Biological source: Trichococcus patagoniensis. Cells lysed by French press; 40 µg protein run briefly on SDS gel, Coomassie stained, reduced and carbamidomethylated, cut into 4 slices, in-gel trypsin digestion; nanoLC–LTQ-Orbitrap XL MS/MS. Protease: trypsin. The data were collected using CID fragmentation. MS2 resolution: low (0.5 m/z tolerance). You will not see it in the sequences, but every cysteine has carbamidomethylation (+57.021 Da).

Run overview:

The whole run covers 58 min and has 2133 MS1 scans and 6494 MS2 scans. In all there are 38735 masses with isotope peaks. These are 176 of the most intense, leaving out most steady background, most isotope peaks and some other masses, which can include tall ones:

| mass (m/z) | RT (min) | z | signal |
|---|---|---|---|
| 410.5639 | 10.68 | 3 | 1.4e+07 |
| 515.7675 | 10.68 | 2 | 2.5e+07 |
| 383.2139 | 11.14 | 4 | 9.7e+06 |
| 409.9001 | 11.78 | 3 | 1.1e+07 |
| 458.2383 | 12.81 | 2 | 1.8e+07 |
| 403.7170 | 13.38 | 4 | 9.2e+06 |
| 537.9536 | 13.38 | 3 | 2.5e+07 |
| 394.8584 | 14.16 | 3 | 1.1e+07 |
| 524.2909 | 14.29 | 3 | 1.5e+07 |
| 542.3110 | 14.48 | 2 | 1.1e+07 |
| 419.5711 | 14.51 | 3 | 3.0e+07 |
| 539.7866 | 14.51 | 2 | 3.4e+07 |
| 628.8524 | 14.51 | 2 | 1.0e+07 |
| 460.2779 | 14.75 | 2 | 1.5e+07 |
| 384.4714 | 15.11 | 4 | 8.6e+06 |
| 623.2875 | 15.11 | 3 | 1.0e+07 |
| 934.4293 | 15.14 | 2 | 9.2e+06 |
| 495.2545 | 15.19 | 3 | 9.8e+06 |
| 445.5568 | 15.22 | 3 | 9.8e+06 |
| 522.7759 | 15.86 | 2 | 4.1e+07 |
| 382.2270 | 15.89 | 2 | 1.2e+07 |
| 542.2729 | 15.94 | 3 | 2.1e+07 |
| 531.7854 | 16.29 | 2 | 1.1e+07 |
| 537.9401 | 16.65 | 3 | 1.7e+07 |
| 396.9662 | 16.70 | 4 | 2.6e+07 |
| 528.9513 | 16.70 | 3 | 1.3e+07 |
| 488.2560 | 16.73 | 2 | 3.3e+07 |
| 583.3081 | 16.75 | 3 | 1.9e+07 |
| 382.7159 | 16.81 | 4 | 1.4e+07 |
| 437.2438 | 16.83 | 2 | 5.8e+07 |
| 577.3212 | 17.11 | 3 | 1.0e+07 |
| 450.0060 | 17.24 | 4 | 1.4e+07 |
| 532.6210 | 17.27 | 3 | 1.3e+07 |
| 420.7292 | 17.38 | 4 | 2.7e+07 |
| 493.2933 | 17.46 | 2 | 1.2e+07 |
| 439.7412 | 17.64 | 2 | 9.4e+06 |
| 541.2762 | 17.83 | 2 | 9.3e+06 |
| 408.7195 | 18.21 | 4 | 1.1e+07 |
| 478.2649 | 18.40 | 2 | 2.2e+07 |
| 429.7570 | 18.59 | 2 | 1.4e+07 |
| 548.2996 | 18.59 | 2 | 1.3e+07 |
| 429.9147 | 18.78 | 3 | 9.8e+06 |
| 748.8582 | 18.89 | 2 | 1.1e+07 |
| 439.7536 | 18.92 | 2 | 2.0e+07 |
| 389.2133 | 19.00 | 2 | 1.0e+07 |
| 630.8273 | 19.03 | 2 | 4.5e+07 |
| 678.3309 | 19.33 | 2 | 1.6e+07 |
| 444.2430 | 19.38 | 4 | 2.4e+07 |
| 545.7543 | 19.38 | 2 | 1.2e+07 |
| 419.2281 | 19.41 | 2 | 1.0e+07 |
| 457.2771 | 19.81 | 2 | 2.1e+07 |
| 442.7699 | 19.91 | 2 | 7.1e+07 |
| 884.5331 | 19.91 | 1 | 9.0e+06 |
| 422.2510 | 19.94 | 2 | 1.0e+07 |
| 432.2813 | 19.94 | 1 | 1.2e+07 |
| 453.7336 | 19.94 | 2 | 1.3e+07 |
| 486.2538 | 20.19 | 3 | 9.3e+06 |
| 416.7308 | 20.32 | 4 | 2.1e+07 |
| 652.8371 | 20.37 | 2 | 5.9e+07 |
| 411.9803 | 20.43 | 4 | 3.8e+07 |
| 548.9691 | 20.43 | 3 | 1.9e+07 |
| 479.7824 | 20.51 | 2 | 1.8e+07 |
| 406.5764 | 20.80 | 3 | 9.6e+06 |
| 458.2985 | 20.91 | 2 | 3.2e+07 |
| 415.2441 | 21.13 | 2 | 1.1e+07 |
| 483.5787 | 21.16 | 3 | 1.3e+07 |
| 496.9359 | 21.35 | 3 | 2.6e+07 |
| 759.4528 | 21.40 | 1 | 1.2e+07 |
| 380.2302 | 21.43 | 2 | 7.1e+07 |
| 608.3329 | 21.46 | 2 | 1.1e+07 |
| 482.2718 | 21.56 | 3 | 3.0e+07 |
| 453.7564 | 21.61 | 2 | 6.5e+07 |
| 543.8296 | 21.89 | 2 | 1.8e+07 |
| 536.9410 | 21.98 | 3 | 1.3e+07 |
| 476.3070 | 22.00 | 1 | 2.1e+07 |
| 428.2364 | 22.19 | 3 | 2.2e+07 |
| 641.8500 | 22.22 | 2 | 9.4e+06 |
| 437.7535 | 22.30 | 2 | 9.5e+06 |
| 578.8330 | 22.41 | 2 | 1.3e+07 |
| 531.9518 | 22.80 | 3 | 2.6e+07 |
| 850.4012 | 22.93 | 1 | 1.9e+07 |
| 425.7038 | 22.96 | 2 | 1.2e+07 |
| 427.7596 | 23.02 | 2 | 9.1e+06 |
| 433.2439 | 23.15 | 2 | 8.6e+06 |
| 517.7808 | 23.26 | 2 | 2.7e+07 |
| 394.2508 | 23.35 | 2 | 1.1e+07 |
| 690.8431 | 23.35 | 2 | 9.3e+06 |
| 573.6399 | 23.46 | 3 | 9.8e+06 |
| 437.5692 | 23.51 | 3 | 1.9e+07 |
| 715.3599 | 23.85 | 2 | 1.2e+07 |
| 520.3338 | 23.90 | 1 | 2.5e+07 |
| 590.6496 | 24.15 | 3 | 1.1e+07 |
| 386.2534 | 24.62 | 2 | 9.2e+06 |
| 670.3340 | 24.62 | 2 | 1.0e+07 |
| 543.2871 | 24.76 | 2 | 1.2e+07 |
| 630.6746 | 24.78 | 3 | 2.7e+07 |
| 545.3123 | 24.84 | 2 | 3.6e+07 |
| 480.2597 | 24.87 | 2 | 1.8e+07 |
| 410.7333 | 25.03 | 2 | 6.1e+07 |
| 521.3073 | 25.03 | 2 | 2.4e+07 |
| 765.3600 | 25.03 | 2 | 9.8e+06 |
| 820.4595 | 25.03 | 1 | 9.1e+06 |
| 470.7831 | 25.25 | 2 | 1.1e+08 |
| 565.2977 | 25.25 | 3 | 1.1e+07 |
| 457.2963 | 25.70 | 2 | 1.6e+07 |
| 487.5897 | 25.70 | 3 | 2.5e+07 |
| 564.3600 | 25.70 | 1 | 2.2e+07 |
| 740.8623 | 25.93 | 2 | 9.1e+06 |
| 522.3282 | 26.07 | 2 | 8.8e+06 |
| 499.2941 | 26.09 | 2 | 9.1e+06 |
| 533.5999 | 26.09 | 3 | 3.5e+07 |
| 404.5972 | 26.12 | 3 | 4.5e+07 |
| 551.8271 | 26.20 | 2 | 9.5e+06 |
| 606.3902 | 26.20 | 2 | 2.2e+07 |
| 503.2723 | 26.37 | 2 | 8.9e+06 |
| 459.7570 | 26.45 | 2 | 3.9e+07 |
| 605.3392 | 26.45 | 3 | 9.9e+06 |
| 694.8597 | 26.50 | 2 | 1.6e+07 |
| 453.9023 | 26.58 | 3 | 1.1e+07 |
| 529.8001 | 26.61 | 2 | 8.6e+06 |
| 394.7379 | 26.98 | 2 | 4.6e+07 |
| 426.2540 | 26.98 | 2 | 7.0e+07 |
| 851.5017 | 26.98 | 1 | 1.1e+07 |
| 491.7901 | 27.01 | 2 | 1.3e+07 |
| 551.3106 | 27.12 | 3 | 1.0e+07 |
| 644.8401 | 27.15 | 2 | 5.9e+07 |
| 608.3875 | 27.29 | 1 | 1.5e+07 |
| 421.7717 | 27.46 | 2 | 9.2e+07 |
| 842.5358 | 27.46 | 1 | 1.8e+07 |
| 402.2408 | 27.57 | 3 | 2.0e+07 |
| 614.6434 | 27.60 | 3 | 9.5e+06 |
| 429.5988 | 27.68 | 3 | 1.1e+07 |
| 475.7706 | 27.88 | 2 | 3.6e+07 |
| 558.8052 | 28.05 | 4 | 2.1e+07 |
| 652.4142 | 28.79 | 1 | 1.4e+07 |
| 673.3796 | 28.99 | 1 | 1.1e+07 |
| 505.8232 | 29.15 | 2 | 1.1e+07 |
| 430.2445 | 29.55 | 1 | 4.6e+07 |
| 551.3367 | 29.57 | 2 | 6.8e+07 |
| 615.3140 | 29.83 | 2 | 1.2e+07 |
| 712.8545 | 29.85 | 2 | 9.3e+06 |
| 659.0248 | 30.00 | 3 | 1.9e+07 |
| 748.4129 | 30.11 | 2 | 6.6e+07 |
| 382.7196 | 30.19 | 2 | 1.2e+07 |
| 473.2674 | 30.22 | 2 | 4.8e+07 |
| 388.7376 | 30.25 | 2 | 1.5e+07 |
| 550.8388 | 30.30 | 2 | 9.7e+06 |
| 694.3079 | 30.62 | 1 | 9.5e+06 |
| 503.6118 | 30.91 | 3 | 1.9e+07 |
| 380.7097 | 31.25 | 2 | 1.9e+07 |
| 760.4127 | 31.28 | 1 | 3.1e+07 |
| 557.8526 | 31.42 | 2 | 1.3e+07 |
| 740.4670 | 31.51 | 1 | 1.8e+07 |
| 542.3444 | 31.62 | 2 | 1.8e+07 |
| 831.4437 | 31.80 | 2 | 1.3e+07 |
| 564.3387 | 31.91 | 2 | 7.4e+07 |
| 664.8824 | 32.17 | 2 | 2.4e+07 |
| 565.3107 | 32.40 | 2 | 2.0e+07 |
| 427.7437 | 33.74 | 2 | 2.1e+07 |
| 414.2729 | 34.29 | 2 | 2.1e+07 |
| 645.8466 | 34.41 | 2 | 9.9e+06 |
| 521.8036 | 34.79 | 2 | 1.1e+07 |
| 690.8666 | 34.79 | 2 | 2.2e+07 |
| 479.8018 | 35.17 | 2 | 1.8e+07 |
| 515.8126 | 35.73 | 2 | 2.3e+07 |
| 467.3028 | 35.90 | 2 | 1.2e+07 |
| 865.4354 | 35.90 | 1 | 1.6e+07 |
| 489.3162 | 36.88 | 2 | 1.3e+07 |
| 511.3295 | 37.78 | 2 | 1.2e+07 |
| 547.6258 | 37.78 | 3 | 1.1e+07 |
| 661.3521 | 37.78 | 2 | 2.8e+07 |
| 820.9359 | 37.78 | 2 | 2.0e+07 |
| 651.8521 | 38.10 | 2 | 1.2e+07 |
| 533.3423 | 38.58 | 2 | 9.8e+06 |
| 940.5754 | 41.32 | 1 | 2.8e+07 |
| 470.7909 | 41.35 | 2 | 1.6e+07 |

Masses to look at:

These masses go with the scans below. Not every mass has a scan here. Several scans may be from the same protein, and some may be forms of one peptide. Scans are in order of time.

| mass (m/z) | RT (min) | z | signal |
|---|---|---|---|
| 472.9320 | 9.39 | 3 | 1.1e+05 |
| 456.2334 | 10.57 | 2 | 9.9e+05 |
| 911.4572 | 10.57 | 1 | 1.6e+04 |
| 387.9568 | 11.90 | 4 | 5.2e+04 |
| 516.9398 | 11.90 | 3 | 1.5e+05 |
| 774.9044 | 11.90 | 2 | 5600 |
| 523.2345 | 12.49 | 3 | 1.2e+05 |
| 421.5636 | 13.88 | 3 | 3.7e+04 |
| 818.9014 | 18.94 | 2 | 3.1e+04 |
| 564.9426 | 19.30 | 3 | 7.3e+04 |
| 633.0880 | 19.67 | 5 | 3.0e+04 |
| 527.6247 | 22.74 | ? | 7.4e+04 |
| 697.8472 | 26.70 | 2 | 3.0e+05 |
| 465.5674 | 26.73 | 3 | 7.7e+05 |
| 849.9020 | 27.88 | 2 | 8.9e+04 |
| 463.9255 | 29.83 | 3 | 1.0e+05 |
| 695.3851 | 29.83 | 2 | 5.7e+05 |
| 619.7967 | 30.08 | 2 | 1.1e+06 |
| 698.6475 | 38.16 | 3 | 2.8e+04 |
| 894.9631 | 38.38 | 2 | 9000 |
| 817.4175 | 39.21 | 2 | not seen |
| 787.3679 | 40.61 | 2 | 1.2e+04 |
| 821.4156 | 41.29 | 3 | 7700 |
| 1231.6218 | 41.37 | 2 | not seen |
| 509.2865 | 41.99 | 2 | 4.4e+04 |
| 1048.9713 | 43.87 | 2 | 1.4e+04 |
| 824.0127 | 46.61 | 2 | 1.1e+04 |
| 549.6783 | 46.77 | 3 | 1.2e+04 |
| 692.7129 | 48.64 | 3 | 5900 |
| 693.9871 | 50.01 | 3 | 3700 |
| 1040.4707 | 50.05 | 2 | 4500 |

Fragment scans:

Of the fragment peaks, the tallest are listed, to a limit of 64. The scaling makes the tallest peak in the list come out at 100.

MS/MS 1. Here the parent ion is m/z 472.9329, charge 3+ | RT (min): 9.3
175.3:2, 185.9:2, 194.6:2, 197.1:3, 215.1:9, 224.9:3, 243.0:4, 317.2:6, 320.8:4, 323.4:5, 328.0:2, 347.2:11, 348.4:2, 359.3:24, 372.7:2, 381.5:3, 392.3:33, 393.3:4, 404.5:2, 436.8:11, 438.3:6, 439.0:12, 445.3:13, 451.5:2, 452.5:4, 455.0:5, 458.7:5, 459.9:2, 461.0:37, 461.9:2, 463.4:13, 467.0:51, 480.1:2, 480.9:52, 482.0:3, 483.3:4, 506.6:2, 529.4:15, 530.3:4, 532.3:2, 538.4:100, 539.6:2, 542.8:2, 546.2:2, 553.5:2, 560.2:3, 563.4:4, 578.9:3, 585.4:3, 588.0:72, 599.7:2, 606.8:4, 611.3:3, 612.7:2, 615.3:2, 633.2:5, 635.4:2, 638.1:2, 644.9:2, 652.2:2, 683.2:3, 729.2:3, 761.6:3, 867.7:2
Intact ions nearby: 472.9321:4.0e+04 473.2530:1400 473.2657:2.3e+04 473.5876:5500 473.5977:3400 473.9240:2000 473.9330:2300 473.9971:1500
Annotation: a2 215.1; b2 243.0; y6²⁺ 317.2; y3 347.2; y10³⁺ 359.3; y11³⁺ 392.3; b4-H2O 439.0; y8²⁺ 445.3; parent-H2O³⁺ 467.0; y9²⁺ 480.9; y10-H2O²⁺ 529.4; y5 532.3; y10²⁺ 538.4; y11²⁺ 588.0; y6 633.2
Proposed sequence: ELVDAQKTGKTAR
Confidence in the match: almost certain
Runners-up: none found

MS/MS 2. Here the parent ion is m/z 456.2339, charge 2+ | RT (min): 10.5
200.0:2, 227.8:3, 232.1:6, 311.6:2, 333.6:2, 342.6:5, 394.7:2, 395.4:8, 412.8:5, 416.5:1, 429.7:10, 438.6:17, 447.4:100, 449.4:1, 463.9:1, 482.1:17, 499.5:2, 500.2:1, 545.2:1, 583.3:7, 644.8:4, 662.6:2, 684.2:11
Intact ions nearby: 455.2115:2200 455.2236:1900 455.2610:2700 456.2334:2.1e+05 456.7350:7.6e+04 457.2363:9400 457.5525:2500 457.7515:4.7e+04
Annotation: b2 227.8; y2 232.1; y6-H2O²⁺ 333.6; y6²⁺ 342.6; y3 395.4; parent-H2O²⁺ 447.4; y4 482.1; y5 583.3; y6 684.2
Proposed sequence: QVTTSYGR
Confidence in the match: almost certain
Runners-up: none found

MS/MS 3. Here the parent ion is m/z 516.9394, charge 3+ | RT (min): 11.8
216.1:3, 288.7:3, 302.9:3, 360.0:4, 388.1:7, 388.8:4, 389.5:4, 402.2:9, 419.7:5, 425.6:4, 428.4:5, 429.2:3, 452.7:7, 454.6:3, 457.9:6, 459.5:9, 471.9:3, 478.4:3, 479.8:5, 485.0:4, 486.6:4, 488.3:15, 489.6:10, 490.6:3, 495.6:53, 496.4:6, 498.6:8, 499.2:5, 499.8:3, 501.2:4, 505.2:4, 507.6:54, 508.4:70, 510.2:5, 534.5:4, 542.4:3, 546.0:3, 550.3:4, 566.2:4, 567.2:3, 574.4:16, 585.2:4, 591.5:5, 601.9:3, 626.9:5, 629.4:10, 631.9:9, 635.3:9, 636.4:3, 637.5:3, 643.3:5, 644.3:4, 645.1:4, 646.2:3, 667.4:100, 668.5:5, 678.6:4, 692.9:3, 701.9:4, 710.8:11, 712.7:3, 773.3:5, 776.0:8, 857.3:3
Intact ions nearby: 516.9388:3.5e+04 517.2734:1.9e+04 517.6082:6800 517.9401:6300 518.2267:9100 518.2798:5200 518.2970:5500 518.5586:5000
Annotation: b2 216.1; b4 402.2; y4 459.5; y13³⁺ 488.3; b9²⁺ 489.6; y10²⁺ 574.4; y6 629.4; y11²⁺ 631.9; y12²⁺ 667.4; b7 773.3
Proposed sequence: SKADQDKM[Oxidation]GIALQK
Confidence in the match: almost certain
Runners-up: none found

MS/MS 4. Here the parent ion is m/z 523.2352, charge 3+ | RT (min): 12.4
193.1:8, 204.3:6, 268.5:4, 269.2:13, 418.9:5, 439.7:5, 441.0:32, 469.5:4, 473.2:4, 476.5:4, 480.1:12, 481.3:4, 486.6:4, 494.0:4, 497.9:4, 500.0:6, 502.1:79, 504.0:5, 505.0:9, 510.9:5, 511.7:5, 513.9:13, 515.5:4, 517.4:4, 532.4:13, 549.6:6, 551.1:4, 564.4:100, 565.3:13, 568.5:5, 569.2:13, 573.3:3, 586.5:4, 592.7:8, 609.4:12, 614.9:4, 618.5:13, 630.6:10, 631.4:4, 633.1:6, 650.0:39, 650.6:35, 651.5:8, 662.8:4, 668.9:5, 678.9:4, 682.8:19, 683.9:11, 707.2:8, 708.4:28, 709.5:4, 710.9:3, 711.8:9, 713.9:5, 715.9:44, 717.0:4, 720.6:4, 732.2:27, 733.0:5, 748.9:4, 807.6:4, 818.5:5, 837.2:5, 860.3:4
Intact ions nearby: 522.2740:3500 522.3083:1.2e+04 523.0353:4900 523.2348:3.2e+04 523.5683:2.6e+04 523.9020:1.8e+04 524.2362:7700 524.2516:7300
Annotation: b2 269.2; y7²⁺ 418.9; b4 441.0; y4 480.1; y4 13C 481.3; b6-H2O 551.1; y10²⁺ 564.4; b6 569.2; b11-H2O²⁺ or y5 609.4; b11²⁺ 618.5; y12²⁺ 650.0; b12²⁺ 682.8; y6 708.4; y6 13C 709.5; b13²⁺ 711.8; y13²⁺ 715.9; b7 732.2; b8 860.3
Proposed sequence: HMGDAGYKVEM[Oxidation]EGK
Confidence in the match: almost certain
Runners-up: none found

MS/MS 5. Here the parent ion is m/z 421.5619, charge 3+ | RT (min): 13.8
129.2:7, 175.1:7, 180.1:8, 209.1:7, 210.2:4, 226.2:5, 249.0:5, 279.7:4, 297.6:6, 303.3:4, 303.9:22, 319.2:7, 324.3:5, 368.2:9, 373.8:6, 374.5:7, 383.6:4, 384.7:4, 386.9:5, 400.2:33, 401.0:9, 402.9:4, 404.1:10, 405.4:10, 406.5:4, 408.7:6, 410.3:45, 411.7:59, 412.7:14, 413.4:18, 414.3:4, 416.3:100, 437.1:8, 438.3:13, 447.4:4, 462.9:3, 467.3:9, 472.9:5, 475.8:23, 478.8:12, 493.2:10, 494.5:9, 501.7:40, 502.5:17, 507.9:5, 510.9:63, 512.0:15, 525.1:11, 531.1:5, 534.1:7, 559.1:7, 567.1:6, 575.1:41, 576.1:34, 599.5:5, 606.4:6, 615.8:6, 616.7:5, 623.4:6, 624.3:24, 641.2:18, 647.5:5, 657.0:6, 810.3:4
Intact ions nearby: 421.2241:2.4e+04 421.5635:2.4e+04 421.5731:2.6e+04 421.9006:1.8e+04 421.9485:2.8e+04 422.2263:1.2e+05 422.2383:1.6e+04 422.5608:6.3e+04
Annotation: no assignments
Proposed sequence: none found

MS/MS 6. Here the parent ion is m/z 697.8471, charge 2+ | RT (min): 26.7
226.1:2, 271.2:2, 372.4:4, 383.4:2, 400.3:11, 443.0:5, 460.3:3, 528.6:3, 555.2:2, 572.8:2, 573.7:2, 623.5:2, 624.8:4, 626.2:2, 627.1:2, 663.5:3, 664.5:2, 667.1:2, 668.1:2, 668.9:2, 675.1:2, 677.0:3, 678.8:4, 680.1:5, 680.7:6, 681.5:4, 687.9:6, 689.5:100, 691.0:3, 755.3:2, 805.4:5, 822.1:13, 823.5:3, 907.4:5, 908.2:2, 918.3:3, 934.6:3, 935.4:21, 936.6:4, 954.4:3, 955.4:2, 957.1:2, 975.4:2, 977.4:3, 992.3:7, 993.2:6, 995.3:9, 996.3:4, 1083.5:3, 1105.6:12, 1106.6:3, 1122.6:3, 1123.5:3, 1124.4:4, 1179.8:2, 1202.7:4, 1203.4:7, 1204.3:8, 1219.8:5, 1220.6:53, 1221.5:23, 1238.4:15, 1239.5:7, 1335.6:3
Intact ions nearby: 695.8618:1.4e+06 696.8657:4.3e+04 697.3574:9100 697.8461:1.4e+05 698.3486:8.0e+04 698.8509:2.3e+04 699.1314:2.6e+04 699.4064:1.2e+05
Annotation: b3 400.3; y4-NH3 443.0; y4 460.3; y5-H2O 555.2; b5 691.0; b6 822.1; b7-NH3 918.3; b7 935.4; b8-NH3 975.4; y8-H2O 977.4; b8 992.3; b8 13C 993.2; y8 995.3; y8 13C 996.3; b9 1105.6; b9 13C 1106.6; y9 1124.4; b10-NH3 1203.4; b10 1220.6; b10 13C 1221.5; y10 1238.4; y10 13C 1239.5
Proposed sequence: RNEQYMLGLDR
Confidence in the match: almost certain
Runners-up: none found

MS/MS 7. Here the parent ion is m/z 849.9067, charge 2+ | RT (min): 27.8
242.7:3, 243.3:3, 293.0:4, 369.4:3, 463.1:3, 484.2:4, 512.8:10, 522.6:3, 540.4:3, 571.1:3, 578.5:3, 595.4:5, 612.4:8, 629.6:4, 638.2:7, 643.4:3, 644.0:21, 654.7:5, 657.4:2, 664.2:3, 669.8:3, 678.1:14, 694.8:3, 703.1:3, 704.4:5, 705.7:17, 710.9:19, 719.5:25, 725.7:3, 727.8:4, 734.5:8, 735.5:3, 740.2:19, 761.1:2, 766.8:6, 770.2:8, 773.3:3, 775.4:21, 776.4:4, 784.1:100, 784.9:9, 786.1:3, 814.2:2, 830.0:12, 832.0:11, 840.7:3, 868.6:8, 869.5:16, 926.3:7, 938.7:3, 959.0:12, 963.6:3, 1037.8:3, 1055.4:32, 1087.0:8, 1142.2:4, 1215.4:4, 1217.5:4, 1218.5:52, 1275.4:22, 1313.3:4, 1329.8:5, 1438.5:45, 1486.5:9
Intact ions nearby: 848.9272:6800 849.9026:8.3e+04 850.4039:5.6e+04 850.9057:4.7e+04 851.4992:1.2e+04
Annotation: y4-H2O 463.1; b4 484.2; b5 612.4; y5 644.0; b12-H2O²⁺ 710.9; b12²⁺ 719.5; b6 740.2; y6 773.3; b13-H2O²⁺ 775.4; b13²⁺ or y13-H2O²⁺ 784.1; y7 830.0; parent-H2O²⁺ 840.7; b7 869.5; b8 926.3; y8 959.0; b9 1055.4; y10 1215.4; b10 1218.5; b11 1275.4; y11-NH3 1313.3; b12 1438.5; y12 1486.5
Proposed sequence: IVRDQQEGEYGYEI
Confidence in the match: almost certain
Runners-up: none found

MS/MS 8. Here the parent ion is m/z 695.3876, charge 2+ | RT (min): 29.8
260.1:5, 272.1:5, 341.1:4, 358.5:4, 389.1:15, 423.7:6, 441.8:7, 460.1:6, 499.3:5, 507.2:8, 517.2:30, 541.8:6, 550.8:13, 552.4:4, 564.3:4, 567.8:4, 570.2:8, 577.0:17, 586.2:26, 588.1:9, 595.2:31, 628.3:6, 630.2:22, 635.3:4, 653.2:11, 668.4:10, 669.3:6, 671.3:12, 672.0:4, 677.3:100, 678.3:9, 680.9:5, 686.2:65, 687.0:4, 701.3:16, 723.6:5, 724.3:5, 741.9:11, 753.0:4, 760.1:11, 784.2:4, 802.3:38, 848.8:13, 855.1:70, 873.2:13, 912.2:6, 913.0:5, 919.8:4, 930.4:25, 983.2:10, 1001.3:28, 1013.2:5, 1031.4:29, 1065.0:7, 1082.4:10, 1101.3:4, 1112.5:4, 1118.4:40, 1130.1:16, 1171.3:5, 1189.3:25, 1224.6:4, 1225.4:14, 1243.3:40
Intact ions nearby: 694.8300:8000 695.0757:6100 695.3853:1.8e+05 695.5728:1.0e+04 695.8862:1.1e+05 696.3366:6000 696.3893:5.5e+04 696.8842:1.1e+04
Annotation: y2 260.1; b3 272.1; b4-H2O 341.1; y3 389.1; b5 460.1; y9-H2O²⁺ 507.2; y4 517.2; y10-H2O²⁺ 550.8; b6-H2O 570.2; y11-H2O²⁺ 586.2; b6 588.1; y11²⁺ 595.2; y5 630.2; b7-H2O 671.3; b7-NH3 672.0; parent-H2O²⁺ 686.2; y6 701.3; b8 760.1; y7-H2O 784.2; y7 802.3; b9 873.2; y8-H2O 912.2; y8 930.4; b10-H2O 983.2; b10 1001.3; y9 1031.4; y10-NH3 1101.3; b11-H2O 1112.5; y10 1118.4; y11-H2O 1171.3; y11 1189.3; b12-H2O 1225.4; b12 1243.3
Proposed sequence: SLASTQTALQELK
Confidence in the match: almost certain
Runners-up: none found

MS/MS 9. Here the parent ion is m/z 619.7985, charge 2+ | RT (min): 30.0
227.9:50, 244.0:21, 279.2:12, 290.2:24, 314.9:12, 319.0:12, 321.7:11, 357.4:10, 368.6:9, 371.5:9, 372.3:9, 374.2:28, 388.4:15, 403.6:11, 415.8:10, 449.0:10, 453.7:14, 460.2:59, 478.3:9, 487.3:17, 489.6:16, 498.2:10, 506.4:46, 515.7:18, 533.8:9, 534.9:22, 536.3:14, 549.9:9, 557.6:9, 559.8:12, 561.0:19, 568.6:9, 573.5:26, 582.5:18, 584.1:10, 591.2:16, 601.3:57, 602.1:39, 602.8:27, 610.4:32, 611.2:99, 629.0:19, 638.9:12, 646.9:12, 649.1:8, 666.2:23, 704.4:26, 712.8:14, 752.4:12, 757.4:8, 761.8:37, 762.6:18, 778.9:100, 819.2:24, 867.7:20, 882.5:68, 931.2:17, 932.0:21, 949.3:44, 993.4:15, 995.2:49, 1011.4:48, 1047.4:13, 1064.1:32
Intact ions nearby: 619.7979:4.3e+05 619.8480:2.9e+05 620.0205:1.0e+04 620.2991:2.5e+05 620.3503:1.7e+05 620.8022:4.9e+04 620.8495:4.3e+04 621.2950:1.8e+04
Compared with scan 6, the neutral mass is about 156.10 Da lighter. Shared peaks include scan 6's y4 and y8. Moved by the same mass: that scan's b3 to 244.0 (b2 here), b6 to 666.2 (b5 here), b9 to 949.3 (b8 here).
Annotation: b2 244.0; y2 290.2; b3 372.3; y4 460.2; y8²⁺ 498.2; parent-H2O²⁺ 611.2; b5 666.2; y6 704.4; b7-NH3 819.2; b8 949.3; y8 995.2; b9-NH3 1047.4
Proposed sequence: NEQYMLGLDR
Confidence in the match: almost certain
Runners-up: none found

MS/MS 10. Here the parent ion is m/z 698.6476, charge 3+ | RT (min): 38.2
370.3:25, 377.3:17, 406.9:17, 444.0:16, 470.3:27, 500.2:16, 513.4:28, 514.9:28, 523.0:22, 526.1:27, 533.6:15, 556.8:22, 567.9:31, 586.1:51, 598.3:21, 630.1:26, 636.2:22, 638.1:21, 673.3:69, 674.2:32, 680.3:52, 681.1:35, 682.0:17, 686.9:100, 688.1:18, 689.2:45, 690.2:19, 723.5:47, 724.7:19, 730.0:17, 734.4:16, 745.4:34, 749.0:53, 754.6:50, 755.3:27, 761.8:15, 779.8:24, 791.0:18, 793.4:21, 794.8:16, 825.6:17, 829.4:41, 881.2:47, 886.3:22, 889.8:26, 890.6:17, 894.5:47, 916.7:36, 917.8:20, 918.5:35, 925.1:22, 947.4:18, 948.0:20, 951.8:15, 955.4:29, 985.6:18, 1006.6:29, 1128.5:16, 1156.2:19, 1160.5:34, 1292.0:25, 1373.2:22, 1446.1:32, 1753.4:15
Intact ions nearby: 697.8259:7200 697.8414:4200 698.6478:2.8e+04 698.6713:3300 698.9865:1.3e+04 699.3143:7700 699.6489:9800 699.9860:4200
Annotation: y3 406.9; b4 444.0; b5 514.9; b6 586.1; y5-H2O or y10²⁺ 630.1; y11²⁺ 673.3; b13²⁺ 723.5; b7 749.0; y12²⁺ 754.6; y14²⁺ 825.6; b16²⁺ 894.5; y7 925.1; y16²⁺ 955.4
Proposed sequence: GQEEAAYSEGFNYIQTMR
Confidence in the match: almost certain
Runners-up: none found

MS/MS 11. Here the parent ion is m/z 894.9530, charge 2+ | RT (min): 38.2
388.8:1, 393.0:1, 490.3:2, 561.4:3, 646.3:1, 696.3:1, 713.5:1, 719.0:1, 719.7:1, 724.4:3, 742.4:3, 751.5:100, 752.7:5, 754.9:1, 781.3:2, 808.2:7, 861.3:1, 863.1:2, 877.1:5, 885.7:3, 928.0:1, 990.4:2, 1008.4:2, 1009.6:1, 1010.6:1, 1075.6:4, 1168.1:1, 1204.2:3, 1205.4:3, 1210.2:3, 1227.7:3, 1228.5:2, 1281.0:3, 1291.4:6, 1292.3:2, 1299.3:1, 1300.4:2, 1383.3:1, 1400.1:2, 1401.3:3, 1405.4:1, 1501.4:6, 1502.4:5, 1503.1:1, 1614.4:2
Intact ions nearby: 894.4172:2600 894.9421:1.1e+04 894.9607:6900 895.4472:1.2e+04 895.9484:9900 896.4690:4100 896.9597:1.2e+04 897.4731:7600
Annotation: y4 490.3; y5 561.4; y6 724.4; y13-H2O²⁺ 742.4; y13²⁺ 751.5; y7 781.3; parent-H2O²⁺ 885.7; y9 1075.6; b11-H2O 1210.2; y11 1291.4; y11 13C 1292.3
Proposed sequence: SSIPLSEM[Oxidation]FGYATTLR
Confidence in the match: almost certain
Runners-up: none found

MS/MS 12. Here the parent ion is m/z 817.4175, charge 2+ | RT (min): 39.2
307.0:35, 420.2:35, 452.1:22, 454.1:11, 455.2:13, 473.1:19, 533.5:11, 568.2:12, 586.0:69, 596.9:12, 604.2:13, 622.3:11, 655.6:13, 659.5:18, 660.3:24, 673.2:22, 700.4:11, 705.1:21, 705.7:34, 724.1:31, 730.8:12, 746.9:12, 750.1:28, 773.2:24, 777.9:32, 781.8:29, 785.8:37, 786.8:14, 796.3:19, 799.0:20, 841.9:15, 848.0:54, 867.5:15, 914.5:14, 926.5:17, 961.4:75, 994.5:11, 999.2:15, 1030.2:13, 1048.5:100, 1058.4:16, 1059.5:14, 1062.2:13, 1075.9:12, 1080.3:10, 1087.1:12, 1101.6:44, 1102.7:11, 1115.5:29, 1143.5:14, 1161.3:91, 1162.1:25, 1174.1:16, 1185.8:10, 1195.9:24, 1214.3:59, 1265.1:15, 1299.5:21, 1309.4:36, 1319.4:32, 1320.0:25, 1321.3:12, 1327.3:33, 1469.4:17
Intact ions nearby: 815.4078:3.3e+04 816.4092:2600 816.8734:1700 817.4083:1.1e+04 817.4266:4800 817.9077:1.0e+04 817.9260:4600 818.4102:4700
Annotation: y2 307.0; y3 420.2; b5 473.1; b6-H2O 568.2; b6 586.0; y5 604.2; y12²⁺ 660.3; b7 673.2; y13²⁺ 724.1; y14²⁺ 781.8; y7 848.0; y8 961.4; b10 1030.2; y9 1048.5; y10-H2O 1143.5; y10 1161.3; y10 13C 1162.1; b12 1214.3; b13-H2O 1309.4; y12 1319.4; b13 1327.3; b14-H2O 1469.4
Proposed sequence: ADQGTISIEDAILCK
Confidence in the match: almost certain
Runners-up: none found

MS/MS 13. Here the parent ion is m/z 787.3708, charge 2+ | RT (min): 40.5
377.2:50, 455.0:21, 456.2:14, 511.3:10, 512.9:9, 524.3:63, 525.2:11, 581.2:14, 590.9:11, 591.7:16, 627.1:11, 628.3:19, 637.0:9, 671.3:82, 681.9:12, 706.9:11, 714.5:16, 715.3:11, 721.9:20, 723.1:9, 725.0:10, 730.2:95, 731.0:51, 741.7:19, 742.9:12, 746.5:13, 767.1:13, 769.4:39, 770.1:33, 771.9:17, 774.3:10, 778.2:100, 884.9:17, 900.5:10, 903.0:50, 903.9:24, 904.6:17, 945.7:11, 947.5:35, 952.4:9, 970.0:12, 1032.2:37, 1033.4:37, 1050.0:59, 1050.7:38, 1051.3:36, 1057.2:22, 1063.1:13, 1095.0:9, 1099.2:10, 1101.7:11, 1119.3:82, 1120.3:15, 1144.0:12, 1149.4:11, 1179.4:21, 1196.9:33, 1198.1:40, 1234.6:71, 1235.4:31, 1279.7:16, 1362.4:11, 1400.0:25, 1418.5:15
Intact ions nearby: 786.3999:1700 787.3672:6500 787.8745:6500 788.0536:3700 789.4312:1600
Annotation: y3 377.2; b5 455.0; y4 524.3; y4 13C 525.2; b7 627.1; y5 671.3; y11²⁺ 681.9; y12²⁺ 730.2; parent-H2O²⁺ 778.2; y7 947.5; b10 1050.7; y9 1119.3; y9 13C 1120.3; b11-H2O 1179.4; y10 1234.6; y11 1362.4
Proposed sequence: GGPQDGDYLFFTTR
Confidence in the match: almost certain
Runners-up: none found

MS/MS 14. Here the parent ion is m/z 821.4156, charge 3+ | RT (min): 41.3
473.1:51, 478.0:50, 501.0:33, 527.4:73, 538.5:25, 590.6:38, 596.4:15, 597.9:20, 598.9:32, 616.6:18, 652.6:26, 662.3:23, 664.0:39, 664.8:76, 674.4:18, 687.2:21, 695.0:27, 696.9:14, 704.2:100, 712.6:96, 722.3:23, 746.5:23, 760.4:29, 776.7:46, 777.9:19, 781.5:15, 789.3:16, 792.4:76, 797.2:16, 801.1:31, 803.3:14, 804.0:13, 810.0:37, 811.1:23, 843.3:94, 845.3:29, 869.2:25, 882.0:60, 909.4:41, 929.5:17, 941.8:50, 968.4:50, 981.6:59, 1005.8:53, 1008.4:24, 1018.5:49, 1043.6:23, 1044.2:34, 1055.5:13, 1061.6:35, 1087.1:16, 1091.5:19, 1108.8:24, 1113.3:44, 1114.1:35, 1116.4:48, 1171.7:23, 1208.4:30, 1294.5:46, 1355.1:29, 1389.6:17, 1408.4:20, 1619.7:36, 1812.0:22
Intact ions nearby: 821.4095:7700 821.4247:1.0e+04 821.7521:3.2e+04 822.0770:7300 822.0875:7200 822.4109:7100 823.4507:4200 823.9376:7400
Annotation: b11²⁺ 590.6; b6 662.3; b13²⁺ 704.2; y14²⁺ 712.6; y8 843.3; b20²⁺ 1044.2; y10 1055.5; b10-H2O 1091.5; b21²⁺ 1108.8; b12 1294.5; b13-H2O 1389.6; b15 1619.7
Proposed sequence: QLYGTVSECAANILVNPADAEVK
Confidence in the match: about even
Runners-up: none found

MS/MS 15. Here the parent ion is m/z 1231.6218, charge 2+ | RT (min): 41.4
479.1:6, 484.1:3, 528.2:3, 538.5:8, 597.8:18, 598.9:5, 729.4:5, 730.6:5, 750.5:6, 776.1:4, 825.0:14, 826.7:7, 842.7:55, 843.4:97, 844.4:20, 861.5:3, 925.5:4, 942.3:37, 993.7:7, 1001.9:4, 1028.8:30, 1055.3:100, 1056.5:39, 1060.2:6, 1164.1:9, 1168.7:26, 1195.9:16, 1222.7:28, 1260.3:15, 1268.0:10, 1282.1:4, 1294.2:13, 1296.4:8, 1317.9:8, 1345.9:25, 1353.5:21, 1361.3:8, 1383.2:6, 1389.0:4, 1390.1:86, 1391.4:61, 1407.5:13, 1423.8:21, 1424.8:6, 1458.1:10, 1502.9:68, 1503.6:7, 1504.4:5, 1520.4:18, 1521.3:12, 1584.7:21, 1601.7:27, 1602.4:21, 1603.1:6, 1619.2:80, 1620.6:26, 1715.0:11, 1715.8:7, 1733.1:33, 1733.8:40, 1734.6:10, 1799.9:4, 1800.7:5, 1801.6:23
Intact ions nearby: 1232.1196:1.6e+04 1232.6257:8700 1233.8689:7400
Annotation: y7 729.4; y8 843.4; y8 13C 844.4; b8-NH3 861.5; y9-NH3 925.5; y9 942.3; y10 1055.3; y11 1168.7; parent-H2O²⁺ 1222.7; b12 1294.2; y13 1353.5; b13 1407.5; b14-NH3 1503.6; b14-NH3 13C 1504.4; b14 1520.4; b14 13C 1521.3; y15 1584.7; b15-H2O 1601.7; b16 1733.8; y17 1800.7
Proposed sequence: QLYGTVSECAANILVNPADAEVK
Confidence in the match: highly likely
Runners-up: none found

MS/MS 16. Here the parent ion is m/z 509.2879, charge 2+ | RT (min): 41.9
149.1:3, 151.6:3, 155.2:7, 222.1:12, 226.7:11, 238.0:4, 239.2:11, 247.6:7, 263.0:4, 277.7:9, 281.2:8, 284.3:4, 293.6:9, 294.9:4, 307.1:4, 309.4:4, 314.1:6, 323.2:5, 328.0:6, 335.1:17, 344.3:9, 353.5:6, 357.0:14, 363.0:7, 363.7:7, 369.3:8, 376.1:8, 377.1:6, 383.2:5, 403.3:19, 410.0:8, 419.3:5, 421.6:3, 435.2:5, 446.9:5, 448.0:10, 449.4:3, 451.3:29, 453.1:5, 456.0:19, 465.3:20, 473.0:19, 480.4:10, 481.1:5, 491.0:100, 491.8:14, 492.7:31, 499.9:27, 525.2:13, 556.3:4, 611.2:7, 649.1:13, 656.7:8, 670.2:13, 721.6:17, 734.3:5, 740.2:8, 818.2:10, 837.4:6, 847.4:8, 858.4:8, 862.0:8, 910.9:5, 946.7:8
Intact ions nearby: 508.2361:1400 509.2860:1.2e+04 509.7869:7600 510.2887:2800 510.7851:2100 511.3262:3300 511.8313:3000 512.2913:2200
Annotation: b3 284.3; b6 611.2; y6 734.3; y7 847.4
Proposed sequence: GIIDLVEMK
Confidence in the match: highly likely
Runners-up: none found

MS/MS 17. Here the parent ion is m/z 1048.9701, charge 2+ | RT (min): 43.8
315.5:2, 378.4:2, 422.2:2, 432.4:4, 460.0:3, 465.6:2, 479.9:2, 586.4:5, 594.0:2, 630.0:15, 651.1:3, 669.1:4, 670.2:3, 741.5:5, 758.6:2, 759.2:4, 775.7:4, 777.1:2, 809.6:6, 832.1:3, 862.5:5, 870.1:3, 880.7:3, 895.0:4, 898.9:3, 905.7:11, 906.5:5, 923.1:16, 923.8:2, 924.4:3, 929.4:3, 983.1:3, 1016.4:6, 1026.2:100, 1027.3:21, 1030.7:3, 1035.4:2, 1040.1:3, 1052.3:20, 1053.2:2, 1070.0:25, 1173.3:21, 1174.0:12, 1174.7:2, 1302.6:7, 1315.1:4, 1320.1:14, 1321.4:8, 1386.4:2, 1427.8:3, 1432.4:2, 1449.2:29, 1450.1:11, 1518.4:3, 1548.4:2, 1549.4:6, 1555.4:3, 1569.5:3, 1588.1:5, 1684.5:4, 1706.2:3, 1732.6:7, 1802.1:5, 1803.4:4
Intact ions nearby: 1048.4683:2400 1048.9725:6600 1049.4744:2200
Annotation: b6-NH3 630.0; y6-H2O 651.1; y6 669.1; b7-NH3 759.2; b8 923.1; y8 929.4; y9 1026.2; y9 13C 1027.3; b9-H2O 1052.3; b9 1070.0; y10 1173.3; y12-NH3 1432.4; y12 1449.2; y12 13C 1450.1; y13 1548.4; b13-H2O 1569.5
Proposed sequence: TATCNVEFFPM[Oxidation]LCGSAFK with an M+1 precursor
Confidence in the match: highly likely
Runners-up: none found

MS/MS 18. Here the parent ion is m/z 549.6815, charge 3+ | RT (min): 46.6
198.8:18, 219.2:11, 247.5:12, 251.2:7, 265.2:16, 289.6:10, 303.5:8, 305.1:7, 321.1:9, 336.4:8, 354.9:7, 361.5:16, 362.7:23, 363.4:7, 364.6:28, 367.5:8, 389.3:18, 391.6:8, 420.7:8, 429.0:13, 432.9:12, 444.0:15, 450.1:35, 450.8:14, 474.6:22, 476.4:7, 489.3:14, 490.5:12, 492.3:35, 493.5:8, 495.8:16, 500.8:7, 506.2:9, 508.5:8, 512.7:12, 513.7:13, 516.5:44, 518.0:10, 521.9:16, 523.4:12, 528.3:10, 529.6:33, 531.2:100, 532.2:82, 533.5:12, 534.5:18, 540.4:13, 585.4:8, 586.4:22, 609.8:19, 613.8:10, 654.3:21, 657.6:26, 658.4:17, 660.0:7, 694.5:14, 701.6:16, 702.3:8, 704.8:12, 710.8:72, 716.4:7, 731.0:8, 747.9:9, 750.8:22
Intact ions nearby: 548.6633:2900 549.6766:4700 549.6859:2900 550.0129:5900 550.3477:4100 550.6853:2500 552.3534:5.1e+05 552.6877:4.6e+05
Annotation: y8²⁺ 450.1; y9²⁺ 500.8; b5-H2O 516.5; b10²⁺ 531.2; b5 534.5; y5 586.4; y6 657.6; b13²⁺ 694.5; y13²⁺ 710.8
Proposed sequence: IILPPLTNQAVNLIK
Confidence in the match: almost certain
Runners-up: none found

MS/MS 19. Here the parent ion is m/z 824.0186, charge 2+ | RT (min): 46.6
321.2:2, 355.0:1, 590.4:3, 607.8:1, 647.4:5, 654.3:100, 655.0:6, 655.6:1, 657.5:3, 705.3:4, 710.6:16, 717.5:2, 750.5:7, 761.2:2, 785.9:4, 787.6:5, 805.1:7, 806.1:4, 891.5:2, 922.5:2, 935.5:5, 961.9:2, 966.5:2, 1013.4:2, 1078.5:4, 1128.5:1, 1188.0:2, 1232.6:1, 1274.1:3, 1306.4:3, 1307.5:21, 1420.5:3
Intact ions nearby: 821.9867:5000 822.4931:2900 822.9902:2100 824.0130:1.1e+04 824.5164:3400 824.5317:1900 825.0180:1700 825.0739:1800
Annotation: b6 647.4; y12²⁺ 654.3; y6 657.5; y13²⁺ 710.6; y12 1307.5
Proposed sequence: IILPPLTNQAVNLIK
Confidence in the match: highly likely
Runners-up: none found

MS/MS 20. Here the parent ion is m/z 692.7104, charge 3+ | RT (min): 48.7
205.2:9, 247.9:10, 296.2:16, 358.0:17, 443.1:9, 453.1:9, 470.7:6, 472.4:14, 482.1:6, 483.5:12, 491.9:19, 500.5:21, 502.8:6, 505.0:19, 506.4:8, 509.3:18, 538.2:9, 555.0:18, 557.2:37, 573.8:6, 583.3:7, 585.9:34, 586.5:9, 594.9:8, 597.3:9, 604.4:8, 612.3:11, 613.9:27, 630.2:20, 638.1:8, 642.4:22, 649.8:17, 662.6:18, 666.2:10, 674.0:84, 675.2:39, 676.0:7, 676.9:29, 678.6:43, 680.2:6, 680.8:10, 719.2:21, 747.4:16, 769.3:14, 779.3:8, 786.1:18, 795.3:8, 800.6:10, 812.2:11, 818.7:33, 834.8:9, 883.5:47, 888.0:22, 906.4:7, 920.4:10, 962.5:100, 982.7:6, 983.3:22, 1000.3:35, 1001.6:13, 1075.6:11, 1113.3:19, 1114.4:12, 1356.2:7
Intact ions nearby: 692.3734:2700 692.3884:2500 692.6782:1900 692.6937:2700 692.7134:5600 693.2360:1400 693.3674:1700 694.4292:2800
Annotation: y2 247.9; y8²⁺ 453.1; y9²⁺ 482.1; b9²⁺ 500.5; y10²⁺ 538.2; b10²⁺ 557.2; b11²⁺ 585.9; y11²⁺ 594.9; b12²⁺ 613.9; b13²⁺ 678.6; y6 719.2; b7 786.1; b15²⁺ 800.6; y16-H2O²⁺ 834.8; y9 962.5; b9 1000.3; b10 1113.3; b10 13C 1114.4
Proposed sequence: QPYVQGLTLLGGEPFLNTK with an M+1 precursor
Confidence in the match: highly likely
Runners-up: none found

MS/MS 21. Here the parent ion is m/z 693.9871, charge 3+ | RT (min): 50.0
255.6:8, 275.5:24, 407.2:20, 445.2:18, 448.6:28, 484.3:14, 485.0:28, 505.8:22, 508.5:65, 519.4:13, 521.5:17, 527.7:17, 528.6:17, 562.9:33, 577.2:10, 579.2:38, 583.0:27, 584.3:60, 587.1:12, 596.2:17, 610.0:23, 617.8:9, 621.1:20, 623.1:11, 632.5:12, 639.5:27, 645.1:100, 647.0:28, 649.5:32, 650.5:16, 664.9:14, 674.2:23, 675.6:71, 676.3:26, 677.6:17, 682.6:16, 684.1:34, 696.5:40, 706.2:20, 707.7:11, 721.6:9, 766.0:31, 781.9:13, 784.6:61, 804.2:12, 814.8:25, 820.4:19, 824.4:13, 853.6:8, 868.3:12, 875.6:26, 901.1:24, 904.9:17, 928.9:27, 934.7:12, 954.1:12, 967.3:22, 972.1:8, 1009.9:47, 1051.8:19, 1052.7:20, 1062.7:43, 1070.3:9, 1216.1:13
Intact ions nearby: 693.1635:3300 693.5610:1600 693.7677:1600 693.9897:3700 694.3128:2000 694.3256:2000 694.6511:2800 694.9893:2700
Annotation: y9²⁺ 505.8; y10²⁺ 579.2; b10²⁺ 584.3; b12²⁺ 706.2; b14²⁺ or y14-H2O²⁺ 814.8; b17²⁺ 967.3; b9 1070.3
Proposed sequence: TATCNVEFFPMLCGSAFK
Confidence in the match: highly likely
Runners-up: none found

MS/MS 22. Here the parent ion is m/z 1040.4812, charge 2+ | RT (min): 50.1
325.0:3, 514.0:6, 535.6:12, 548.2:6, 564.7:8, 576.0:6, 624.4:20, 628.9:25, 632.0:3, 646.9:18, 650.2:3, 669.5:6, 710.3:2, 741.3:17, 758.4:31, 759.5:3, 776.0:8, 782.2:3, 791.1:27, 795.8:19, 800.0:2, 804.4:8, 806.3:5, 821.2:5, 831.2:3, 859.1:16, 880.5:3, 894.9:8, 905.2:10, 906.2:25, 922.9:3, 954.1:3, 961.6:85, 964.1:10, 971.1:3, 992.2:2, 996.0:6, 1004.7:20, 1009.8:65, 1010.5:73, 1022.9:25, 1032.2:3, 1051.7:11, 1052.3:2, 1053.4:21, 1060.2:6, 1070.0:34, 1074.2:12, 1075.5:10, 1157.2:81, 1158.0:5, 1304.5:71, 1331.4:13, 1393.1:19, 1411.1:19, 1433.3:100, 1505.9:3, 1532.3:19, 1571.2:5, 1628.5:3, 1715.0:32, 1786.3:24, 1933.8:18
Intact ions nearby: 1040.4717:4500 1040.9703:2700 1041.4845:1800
Annotation: b6-H2O 628.9; b6 646.9; b7 776.0; y7 782.2; b8-H2O 905.2; b8-NH3 906.2; y16²⁺ 954.1; y9-H2O 992.2; y9 1010.5; b9 1070.0; y10 1157.2; y10 13C 1158.0; y11 1304.5; b12-H2O 1393.1; b12 1411.1; y12 1433.3; y13 1532.3; b13 1571.2; b16 1786.3; b17 1933.8
Proposed sequence: TATCNVEFFPMLCGSAFK
Confidence in the match: almost certain
Runners-up: none found

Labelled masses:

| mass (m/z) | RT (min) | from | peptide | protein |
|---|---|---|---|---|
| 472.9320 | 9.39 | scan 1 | ELVDAQKTGKTAR | Putative membrane-anchored protein (A0A2T5III2) |
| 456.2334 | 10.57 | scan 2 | QVTTSYGR | Uncharacterized protein (A0A2T5ILL4) |
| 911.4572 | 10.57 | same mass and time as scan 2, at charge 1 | QVTTSYGR | Uncharacterized protein (A0A2T5ILL4) |
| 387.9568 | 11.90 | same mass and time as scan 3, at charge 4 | SKADQDKM[Oxidation]GIALQK | fusA |
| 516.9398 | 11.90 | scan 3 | SKADQDKM[Oxidation]GIALQK | fusA |
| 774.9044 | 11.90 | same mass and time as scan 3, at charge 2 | SKADQDKM[Oxidation]GIALQK | fusA |
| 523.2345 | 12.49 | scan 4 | HMGDAGYKVEM[Oxidation]EGK | dnaK |
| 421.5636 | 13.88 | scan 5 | unknown | - |
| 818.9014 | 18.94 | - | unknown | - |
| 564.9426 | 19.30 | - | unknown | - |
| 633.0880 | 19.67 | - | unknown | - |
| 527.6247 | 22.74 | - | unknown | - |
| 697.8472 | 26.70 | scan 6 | RNEQYMLGLDR | Putative membrane-anchored protein (A0A2T5III2) |
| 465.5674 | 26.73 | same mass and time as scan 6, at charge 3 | RNEQYMLGLDR | Putative membrane-anchored protein (A0A2T5III2) |
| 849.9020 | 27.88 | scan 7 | IVRDQQEGEYGYEI | ftsE |
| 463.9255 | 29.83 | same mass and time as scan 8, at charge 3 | SLASTQTALQELK | smc |
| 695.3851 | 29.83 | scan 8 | SLASTQTALQELK | smc |
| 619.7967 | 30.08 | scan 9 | NEQYMLGLDR | Putative membrane-anchored protein (A0A2T5III2) |
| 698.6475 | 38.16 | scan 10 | GQEEAAYSEGFNYIQTMR | Putative glutamine transport system permease protein (A0A2T5IHI3) |
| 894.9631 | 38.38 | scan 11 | SSIPLSEM[Oxidation]FGYATTLR | fusA |
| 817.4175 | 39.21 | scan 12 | ADQGTISIEDAILCK | Amino acid ABC transporter ATP-binding protein (PAAT family) (A0A2T5IR73) |
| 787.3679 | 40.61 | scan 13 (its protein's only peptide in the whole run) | GGPQDGDYLFFTTR | gyrA (rests on one peptide) |
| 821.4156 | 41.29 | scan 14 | QLYGTVSECAANILVNPADAEVK (uncertain) | Putative membrane-anchored protein (A0A2T5III2), if the peptide is right |
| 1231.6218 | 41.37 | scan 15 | QLYGTVSECAANILVNPADAEVK | Putative membrane-anchored protein (A0A2T5III2) |
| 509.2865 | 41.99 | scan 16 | GIIDLVEMK | fusA |
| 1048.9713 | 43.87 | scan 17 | TATCNVEFFPM[Oxidation]LCGSAFK with an M+1 precursor | fusA |
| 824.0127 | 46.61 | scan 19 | IILPPLTNQAVNLIK | Putative glutamine transport system permease protein (A0A2T5IHI3) |
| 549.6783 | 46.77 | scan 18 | IILPPLTNQAVNLIK | Putative glutamine transport system permease protein (A0A2T5IHI3) |
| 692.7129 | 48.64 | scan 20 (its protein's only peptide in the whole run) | QPYVQGLTLLGGEPFLNTK with an M+1 precursor | Anaerobic ribonucleoside-triphosphate reductase-activating protein (A0A2T5IJK4) (rests on one peptide) |
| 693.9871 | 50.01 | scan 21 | TATCNVEFFPMLCGSAFK | fusA |
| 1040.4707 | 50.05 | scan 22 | TATCNVEFFPMLCGSAFK | fusA |

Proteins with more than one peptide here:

- Scans 1, 6, 9 and 15: 4 peptides of Putative membrane-anchored protein (C8U37_1138, A0A2T5III2). These scans cover residues 24-34 and 56-91 of its 228 residues. Scan 14 may belong here too.
- Scans 3, 11, 16, 17, 21 and 22: 4 peptides of Elongation factor G (fusA, A0A2T5IP98). These scans cover residues 175-183, 247-264, 416-429 and 644-659 of its 696 residues.
- Scans 10, 18 and 19: 2 peptides of Putative glutamine transport system permease protein (C8U37_11426, A0A2T5IHI3). These scans cover residues 124-141 and 151-165 of its 240 residues.